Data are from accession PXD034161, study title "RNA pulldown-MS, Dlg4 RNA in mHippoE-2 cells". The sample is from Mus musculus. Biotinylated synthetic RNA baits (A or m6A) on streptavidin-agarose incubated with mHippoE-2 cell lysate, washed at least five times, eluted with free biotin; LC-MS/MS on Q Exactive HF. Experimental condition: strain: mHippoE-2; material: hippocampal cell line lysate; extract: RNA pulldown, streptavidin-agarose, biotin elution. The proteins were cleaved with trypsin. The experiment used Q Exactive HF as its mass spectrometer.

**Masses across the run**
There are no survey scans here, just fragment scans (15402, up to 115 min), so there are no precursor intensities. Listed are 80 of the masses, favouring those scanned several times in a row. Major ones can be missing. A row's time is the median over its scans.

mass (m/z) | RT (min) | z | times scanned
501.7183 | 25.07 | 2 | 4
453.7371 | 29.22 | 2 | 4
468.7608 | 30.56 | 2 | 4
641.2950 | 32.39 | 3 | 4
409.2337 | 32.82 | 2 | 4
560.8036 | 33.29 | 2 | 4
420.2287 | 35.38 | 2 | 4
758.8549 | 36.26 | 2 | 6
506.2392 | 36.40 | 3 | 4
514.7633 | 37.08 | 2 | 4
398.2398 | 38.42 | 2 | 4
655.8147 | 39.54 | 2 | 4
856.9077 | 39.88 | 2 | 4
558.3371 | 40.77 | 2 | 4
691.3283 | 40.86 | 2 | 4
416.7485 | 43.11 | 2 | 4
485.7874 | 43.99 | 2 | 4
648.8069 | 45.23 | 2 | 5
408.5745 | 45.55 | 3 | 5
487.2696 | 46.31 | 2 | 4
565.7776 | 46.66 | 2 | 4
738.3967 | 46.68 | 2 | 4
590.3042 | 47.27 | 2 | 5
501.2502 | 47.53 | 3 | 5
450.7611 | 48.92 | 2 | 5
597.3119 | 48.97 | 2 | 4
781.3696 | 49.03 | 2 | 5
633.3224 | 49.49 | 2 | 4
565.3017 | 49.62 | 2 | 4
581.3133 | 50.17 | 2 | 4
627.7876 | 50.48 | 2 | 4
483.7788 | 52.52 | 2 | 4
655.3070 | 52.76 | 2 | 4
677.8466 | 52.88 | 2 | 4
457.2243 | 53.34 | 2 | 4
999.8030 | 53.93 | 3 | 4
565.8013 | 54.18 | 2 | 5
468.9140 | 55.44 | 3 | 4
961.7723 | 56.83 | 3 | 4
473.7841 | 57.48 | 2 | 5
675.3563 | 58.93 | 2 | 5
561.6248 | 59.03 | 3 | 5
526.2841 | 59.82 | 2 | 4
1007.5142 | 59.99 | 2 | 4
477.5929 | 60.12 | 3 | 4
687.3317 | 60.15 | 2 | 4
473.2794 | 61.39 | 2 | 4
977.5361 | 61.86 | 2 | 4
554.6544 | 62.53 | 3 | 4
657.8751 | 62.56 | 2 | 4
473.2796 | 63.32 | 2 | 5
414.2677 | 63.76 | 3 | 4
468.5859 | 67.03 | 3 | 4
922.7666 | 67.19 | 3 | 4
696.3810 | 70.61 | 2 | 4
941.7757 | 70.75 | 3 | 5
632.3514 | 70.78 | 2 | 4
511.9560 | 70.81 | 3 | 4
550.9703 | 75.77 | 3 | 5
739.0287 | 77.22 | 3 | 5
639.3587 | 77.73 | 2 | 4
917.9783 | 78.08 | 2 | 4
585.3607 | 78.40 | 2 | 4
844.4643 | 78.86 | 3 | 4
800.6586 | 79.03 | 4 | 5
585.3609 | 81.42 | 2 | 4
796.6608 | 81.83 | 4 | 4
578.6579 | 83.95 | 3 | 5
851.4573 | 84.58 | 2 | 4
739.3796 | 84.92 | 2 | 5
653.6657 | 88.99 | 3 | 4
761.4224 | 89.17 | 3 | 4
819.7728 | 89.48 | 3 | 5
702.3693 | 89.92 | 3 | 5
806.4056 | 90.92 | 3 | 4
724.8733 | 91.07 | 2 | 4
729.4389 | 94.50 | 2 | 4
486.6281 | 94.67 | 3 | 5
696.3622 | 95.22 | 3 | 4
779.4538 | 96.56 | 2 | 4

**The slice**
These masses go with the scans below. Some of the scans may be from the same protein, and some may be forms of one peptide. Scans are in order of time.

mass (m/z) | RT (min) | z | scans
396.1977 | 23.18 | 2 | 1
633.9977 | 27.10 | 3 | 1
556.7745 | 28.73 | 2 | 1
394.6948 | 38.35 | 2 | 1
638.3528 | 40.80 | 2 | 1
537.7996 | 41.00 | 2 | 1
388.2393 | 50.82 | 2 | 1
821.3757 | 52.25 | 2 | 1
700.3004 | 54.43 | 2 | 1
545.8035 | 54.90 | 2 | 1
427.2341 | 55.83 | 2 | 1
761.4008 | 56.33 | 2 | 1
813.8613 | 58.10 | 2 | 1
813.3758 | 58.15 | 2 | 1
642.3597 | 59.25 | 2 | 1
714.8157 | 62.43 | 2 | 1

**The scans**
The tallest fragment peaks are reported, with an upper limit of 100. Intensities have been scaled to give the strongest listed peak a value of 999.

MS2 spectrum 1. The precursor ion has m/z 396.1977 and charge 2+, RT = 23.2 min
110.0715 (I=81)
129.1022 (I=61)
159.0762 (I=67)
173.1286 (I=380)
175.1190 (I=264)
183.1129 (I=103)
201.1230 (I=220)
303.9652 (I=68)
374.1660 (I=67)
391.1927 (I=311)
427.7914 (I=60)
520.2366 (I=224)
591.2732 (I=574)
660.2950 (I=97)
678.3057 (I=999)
Fragment ions: 159.0762 internal SA, 173.1286 a2, 175.1190 y1, 183.1129 b2-H2O, 201.1230 b2, 374.1660 y3-NH3, 391.1927 y3, 520.2366 y4, 591.2732 y5, 660.2950 y6-H2O, 678.3057 y6
Proposed sequence: LSAESER (confident, 99%)
Source protein: Gem-associated protein 5 (Gemin5, Q8BX17)

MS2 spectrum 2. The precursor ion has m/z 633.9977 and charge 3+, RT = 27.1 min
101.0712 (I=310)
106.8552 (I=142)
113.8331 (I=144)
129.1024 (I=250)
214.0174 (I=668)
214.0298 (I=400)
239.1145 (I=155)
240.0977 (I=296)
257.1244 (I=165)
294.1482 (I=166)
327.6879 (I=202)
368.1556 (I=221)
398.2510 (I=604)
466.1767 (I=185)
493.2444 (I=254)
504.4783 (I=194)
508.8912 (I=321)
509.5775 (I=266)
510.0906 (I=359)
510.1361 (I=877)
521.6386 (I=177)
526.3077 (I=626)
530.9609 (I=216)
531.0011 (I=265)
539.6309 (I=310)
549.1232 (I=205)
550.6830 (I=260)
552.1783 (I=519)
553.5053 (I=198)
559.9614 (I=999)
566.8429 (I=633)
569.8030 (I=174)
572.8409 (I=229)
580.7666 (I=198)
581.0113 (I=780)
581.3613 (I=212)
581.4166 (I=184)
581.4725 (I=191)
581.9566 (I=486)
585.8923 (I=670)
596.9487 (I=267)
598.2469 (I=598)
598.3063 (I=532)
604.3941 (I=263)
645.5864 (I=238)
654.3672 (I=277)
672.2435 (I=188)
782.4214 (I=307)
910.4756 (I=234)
Fragment ions: 101.0712 imm Q, 129.1024 y1-H2O, 294.1482 y2, 327.6879 b5 2+, 398.2510 b3, 493.2444 y4, 526.3077 b4, 654.3672 b5, 782.4214 b6, 910.4756 b7
Proposed sequence: RLQQQQQQQQLAQM[Oxidation]K (confident, 99%)
Source protein: GRB10-interacting GYF protein 2 (Gigyf2, Q6Y7W8)

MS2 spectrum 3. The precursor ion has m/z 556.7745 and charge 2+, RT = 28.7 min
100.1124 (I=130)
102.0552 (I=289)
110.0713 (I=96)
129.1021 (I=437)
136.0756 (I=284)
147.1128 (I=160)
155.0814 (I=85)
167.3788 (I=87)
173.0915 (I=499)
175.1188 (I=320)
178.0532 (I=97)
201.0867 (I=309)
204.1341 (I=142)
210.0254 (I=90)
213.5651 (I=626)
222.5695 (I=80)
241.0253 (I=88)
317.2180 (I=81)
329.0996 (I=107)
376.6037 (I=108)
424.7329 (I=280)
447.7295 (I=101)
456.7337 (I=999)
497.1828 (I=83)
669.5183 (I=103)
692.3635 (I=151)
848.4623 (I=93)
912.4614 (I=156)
Fragment ions: 102.0552 imm E, 110.0713 imm H, 129.1021 y1-H2O, 147.1128 y1, 173.0915 a2, 201.0867 b2, 204.1341 y2, 317.2180 y3, 424.7329 y8-CH4SO 2+, 447.7295 y8-H2O 2+, 456.7337 y8 2+, 497.1828 internal PDHM[Oxidation], 848.4623 y8-CH4SO, 912.4614 y8
Proposed sequence: AEPDHM[Oxidation]VLGK (leaning, 75%)
Source protein: Isoleucine--tRNA ligase, cytoplasmic (Iars1, Q8BU30), if the peptide is right

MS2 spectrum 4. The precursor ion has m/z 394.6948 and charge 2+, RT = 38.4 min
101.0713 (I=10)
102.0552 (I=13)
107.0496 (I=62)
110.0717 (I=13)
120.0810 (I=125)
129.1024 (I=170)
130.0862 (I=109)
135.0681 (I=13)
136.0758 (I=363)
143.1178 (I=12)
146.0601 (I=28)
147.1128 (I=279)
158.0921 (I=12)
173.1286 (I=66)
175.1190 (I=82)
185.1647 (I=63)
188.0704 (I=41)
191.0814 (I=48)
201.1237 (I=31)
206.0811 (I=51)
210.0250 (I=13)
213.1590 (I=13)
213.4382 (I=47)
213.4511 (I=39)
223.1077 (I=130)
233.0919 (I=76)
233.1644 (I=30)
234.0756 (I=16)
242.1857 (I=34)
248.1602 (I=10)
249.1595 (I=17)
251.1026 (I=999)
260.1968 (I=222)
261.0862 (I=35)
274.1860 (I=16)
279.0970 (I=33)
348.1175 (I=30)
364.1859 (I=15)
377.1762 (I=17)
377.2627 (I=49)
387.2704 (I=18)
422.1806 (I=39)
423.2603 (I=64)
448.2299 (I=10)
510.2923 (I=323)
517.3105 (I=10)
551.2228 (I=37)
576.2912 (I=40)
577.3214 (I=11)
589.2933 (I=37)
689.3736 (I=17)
Fragment ions: -
Proposed sequence: unassigned

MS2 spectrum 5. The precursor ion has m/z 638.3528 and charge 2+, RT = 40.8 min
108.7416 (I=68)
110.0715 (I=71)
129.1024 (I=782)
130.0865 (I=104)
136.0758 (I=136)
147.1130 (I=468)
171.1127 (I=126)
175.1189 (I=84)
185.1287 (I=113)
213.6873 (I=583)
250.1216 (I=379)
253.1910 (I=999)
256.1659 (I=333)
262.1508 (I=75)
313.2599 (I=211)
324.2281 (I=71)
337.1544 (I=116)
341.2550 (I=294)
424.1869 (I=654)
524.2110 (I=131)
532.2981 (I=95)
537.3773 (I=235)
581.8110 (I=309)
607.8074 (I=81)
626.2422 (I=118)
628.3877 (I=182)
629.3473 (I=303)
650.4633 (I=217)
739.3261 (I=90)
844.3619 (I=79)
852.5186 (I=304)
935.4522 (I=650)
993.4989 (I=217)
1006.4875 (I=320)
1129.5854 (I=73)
Fragment ions: 129.1024 y1-H2O, 130.0865 y1-NH3, 147.1130 y1, 313.2599 a3, 324.2281 b3-NH3, 341.2550 b3, 629.3473 precursor-H2O 2+, 935.4522 y9, 1129.5854 b11
Proposed sequence: KVLEM[Oxidation]LPGSASK (doubtful, 30%)
Source protein: CRK SH3-binding GNRP (Rapgef1, Q3UHC1), if the peptide is right

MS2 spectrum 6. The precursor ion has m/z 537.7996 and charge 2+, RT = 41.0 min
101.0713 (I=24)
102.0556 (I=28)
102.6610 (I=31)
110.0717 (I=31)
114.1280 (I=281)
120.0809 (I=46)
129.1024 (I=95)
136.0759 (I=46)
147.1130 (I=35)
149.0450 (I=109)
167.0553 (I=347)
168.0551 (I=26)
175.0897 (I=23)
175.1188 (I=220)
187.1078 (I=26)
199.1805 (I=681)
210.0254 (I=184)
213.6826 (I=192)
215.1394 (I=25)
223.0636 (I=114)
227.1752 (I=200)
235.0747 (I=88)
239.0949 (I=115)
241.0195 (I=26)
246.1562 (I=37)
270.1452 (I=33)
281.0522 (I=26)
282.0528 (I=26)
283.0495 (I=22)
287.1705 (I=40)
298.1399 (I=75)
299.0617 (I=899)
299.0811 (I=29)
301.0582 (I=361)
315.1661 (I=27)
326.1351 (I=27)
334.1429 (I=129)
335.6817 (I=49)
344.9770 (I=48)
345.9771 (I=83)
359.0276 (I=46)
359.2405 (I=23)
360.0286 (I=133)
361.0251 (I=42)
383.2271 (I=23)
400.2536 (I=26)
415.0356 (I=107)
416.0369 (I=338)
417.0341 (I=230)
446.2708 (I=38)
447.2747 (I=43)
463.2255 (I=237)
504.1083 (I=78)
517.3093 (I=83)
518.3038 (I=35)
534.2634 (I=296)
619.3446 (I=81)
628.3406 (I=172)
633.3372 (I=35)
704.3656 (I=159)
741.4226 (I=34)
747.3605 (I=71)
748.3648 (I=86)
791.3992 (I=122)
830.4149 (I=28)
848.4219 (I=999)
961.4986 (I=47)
Fragment ions: 175.1188 y1, 199.1805 a2, 227.1752 b2, 315.1661 internal LGSG, 463.2255 y5, 534.2634 y6, 704.3656 y8, 791.3992 y9, 830.4149 y10-H2O, 848.4219 y10, 961.4986 y11
Proposed sequence: LLGSGLAGGSSR (confident, 99%)
Source protein: CLIP-associating protein 1 (Clasp1, Q80TV8)

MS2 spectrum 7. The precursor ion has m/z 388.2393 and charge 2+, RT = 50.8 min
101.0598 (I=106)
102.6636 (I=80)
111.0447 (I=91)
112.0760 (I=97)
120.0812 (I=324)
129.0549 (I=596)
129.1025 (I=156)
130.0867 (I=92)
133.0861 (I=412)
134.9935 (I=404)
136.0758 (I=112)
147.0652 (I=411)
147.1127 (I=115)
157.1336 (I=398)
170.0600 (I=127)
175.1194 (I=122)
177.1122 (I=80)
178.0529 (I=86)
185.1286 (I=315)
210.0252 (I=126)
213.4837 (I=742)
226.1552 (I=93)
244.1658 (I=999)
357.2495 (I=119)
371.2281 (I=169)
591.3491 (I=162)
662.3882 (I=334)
Fragment ions: 120.0812 imm F, 129.1025 y1-H2O, 130.0867 y1-NH3, 147.1127 y1, 157.1336 a2, 185.1286 b2, 226.1552 y2-H2O, 244.1658 y2, 357.2495 y3, 591.3491 y5, 662.3882 y6
Proposed sequence: IASFIPK (confident, 99%)
Source protein: Neuron navigator 2 (Nav2, V9GXT3)

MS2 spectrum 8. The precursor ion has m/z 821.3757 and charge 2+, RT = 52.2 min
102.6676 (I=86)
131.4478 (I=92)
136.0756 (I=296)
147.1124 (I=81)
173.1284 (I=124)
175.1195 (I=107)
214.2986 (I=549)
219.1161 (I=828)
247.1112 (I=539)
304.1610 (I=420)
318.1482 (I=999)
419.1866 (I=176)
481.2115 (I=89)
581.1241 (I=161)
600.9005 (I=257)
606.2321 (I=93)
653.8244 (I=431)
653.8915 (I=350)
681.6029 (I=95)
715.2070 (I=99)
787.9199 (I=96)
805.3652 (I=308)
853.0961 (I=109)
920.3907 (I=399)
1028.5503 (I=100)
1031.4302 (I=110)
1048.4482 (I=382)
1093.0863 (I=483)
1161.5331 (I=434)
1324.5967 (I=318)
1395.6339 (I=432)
Fragment ions: 136.0756 imm Y, 175.1195 y1, 219.1161 a2, 247.1112 b2, 304.1610 y2, 318.1482 b3, 419.1866 y3, 481.2115 b4, 805.3652 y7, 920.3907 y8, 1031.4302 y9-NH3, 1048.4482 y9, 1161.5331 y10, 1324.5967 y11, 1395.6339 y12
Proposed sequence: M[Oxidation]VAYLQDSALDDER (confident, 99%)
Source protein: GRB10-interacting GYF protein 2 (Gigyf2, Q6Y7W8)

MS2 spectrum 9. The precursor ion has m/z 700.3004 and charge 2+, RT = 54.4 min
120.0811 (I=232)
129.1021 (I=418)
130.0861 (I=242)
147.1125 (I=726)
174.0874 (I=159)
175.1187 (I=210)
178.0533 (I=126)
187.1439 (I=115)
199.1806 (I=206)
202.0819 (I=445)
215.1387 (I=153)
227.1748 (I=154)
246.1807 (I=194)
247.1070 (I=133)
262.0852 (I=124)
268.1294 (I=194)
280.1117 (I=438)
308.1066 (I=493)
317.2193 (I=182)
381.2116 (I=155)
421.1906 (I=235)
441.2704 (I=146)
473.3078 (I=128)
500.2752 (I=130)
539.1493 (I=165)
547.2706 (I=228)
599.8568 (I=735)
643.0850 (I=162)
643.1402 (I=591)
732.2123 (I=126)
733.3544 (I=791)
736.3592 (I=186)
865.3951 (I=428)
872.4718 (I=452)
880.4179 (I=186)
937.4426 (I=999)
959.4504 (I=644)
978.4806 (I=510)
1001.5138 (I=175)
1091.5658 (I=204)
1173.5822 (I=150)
Fragment ions: 120.0811 imm F, 129.1021 y1-H2O, 130.0861 y1-NH3, 147.1125 y1, 174.0874 a2, 202.0819 b2, 246.1807 y2, 317.2193 y3, 547.2706 y5, 733.3544 y6, 880.4179 y7, 937.4426 y8
Proposed sequence: NSNM[Oxidation]GFWDDAVK (confident, 99%)
Source protein: GRB10-interacting GYF protein 2 (Gigyf2, Q6Y7W8)

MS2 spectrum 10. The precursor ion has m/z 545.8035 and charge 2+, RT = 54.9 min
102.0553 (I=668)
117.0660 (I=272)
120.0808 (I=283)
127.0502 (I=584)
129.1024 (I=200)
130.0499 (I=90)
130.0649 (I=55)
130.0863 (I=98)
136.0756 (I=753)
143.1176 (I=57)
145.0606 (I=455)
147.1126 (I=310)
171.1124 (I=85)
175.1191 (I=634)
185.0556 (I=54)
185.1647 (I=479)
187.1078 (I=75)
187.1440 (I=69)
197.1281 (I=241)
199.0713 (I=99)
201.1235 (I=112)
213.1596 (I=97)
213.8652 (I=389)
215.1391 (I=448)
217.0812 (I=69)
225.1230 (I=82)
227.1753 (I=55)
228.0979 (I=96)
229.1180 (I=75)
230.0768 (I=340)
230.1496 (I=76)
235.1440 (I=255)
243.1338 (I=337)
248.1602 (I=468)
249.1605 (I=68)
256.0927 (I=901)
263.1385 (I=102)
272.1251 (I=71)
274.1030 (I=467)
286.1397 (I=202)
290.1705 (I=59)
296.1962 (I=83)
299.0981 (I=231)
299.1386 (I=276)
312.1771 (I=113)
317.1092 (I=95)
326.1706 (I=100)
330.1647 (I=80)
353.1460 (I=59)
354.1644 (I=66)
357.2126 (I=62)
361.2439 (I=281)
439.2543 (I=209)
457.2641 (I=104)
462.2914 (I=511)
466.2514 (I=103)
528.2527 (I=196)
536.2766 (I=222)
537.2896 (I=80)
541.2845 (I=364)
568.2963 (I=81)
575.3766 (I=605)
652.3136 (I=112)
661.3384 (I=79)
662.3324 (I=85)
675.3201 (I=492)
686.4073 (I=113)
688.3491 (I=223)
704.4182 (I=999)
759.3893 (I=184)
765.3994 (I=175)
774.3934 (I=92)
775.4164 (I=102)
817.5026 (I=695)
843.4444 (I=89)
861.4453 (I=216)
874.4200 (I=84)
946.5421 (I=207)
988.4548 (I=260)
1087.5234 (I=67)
Fragment ions: 102.0553 imm E, 117.0660 a2, 127.0502 b2-H2O, 129.1024 y1-H2O, 130.0863 y1-NH3, 145.0606 b2, 147.1126 y1, 230.1496 y2-H2O, 248.1602 y2, 256.0927 b3-H2O, 274.1030 b3, 330.1647 internal SEL, 361.2439 y3, 457.2641 internal LEIT, 462.2914 y4, 537.2896 precursor-NH3 2+, 575.3766 y5, 686.4073 y6-H2O, 704.4182 y6, 817.5026 y7, 843.4444 b8, 946.5421 y8
Proposed sequence: GSELEITLTK (confident, 99%)
Source protein: Isoleucine--tRNA ligase, cytoplasmic (Iars1, Q8BU30)

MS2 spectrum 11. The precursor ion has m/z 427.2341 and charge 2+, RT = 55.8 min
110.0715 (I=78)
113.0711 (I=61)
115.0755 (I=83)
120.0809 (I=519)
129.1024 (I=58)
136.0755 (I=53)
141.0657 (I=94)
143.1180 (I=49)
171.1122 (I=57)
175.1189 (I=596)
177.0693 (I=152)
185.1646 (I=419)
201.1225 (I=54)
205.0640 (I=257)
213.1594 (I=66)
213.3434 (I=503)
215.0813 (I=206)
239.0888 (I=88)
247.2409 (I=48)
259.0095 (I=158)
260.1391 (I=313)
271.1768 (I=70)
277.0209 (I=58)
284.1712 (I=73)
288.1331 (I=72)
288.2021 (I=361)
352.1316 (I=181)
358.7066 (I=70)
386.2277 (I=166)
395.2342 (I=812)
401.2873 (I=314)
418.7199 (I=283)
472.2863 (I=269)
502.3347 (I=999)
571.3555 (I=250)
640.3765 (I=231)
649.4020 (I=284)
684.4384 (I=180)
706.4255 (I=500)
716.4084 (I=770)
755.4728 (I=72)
Fragment ions: 120.0809 imm F, 141.0657 b2-CH4SO, 175.1189 y1, 177.0693 a2, 205.0640 b2, 271.1768 y2-NH3, 288.1331 b3-CH4SO, 288.2021 y2, 352.1316 b3, 395.2342 precursor-CH4SO 2+, 401.2873 y3, 418.7199 precursor-NH3 2+, 502.3347 y4, 649.4020 y5, 706.4255 y6
Proposed sequence: M[Oxidation]GFTILR (confident, 99%)
Source protein: Rho GTPase-activating protein 10 (Arhgap10, Q6Y5D8)

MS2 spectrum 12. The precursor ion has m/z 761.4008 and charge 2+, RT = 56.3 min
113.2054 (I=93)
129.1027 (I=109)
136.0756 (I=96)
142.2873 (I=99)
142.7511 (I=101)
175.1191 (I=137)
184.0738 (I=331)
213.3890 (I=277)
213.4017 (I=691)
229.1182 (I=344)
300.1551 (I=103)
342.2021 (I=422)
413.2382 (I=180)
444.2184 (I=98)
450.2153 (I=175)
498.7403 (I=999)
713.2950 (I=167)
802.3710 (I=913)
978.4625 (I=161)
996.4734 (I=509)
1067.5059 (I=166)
Fragment ions: 175.1191 y1, 229.1182 b2, 342.2021 b3, 444.2184 y4, 450.2153 y9 2+, 498.7403 y10 2+, 802.3710 y8, 978.4625 y10-H2O, 996.4734 y10, 1067.5059 y11
Proposed sequence: VEILAPPN[Deamidated]GSVPGDR (leaning, 80%)
Source protein: Aminoacyl tRNA synthase complex-interacting multifunctional protein 1 (Aimp1, P31230), if the peptide is right

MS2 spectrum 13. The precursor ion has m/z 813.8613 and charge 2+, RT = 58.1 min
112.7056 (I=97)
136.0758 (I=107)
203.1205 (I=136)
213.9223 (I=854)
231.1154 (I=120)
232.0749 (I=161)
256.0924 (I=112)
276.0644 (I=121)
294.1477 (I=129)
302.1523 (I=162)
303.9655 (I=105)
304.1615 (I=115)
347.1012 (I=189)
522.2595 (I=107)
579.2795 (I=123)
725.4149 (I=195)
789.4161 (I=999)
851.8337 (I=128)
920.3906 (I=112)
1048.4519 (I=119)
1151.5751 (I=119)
Fragment ions: 232.0749 b2, 276.0644 internal C[Carbamidomethyl]D, 294.1477 y2, 347.1012 b3, 522.2595 y4, 579.2795 y5, 725.4149 y7-CH4SO, 789.4161 y7, 1151.5751 y10
Proposed sequence: AC[Carbamidomethyl]DESFQPLGDIM[Oxidation]K (confident, 99%)
Source protein: GRB10-interacting GYF protein 2 (Gigyf2, Q6Y7W8)

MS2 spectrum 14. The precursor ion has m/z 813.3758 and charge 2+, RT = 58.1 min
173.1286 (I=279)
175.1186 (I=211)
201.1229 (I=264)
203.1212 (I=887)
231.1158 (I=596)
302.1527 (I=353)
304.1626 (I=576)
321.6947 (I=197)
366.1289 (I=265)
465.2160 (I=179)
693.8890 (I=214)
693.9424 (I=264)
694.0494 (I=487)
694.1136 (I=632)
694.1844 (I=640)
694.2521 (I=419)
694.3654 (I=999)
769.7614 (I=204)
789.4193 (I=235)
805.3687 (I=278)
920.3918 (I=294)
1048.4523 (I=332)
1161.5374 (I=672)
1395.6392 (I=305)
Compared with scan 8, this peptide measures about 16.00 Da lighter. Shared peaks include scan 8's y1, y2, y7, y8, y9, y10 and y12. Moved by the same mass: scan 8's b2 to 231.1158, b3 to 302.1527, b4 to 465.2160.
Fragment ions: 175.1186 y1, 203.1212 a2, 231.1158 b2, 302.1527 b3, 304.1626 y2, 465.2160 b4, 805.3687 y7, 920.3918 y8, 1048.4523 y9, 1161.5374 y10, 1395.6392 y12
Proposed sequence: MVAYLQDSALDDER (confident, 99%)
Source protein: GRB10-interacting GYF protein 2 (Gigyf2, Q6Y7W8)

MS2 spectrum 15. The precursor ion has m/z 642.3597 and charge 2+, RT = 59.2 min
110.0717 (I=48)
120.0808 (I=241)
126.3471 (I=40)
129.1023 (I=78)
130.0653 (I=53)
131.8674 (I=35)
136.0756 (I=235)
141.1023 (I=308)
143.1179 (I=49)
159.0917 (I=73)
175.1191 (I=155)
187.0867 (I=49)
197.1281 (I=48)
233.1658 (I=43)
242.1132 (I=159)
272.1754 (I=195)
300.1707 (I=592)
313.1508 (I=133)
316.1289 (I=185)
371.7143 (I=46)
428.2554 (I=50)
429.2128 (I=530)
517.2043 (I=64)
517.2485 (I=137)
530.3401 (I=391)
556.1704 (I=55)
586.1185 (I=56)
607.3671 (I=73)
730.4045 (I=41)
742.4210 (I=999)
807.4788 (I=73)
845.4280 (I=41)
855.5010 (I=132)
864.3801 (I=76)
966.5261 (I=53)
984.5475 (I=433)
Fragment ions: 159.0917 imm W, 175.1191 y1, 272.1754 a2, 300.1707 b2, 316.1289 internal WE, 371.7143 y7 2+, 428.2554 y8 2+, 429.2128 b3, 530.3401 y5, 742.4210 y7, 855.5010 y8, 984.5475 y9
Proposed sequence: IWEIPDGGLKR (confident, 99%)
Source protein: Coronin-2B (Coro2b, Q8BH44)

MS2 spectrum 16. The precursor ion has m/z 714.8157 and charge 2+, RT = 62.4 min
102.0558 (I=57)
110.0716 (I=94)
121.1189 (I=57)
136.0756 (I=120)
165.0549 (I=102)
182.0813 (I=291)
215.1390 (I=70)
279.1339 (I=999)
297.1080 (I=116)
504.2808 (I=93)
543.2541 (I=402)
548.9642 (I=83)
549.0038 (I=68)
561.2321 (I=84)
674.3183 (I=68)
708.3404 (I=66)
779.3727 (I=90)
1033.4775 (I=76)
Fragment ions: 102.0558 imm E, 136.0756 imm Y, 182.0813 y1, 297.1080 y2, 561.2321 b5, 674.3183 b6
Proposed sequence: LNM[Oxidation]GEIETLDDY (fairly confident, 90%)
Source protein: GRB10-interacting GYF protein 2 (Gigyf2, Q6Y7W8)

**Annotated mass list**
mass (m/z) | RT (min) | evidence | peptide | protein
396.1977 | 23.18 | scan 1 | LSAESER | Gemin5
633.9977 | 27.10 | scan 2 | RLQQQQQQQQLAQM[Oxidation]K | Gigyf2
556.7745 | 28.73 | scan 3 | AEPDHM[Oxidation]VLGK (uncertain) | Iars1, if the peptide is right
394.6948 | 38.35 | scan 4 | no label | -
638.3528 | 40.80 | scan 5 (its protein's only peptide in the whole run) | KVLEM[Oxidation]LPGSASK (only a guess) | Rapgef1, if the peptide is right (rests on one peptide)
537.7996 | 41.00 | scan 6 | LLGSGLAGGSSR | Clasp1
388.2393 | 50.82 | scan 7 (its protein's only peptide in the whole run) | IASFIPK | Nav2 (rests on one peptide)
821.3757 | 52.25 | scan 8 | M[Oxidation]VAYLQDSALDDER | Gigyf2
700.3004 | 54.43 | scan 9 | NSNM[Oxidation]GFWDDAVK | Gigyf2
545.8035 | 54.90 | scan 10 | GSELEITLTK | Iars1
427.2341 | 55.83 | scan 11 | M[Oxidation]GFTILR | Arhgap10
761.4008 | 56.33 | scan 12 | VEILAPPN[Deamidated]GSVPGDR (uncertain) | Aimp1, if the peptide is right
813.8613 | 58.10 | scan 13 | AC[Carbamidomethyl]DESFQPLGDIM[Oxidation]K | Gigyf2
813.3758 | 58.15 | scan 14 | MVAYLQDSALDDER | Gigyf2
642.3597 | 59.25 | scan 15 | IWEIPDGGLKR | Coro2b
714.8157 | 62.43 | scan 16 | LNM[Oxidation]GEIETLDDY | Gigyf2

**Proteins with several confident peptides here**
- Scans 2, 8, 9, 13, 14 and 16: 5 peptides of GRB10-interacting GYF protein 2 (Gigyf2, Q6Y7W8). These scans cover residues 499-512, 573-586, 909-923, 1079-1090 and 1280-1291 of its 1291 residues.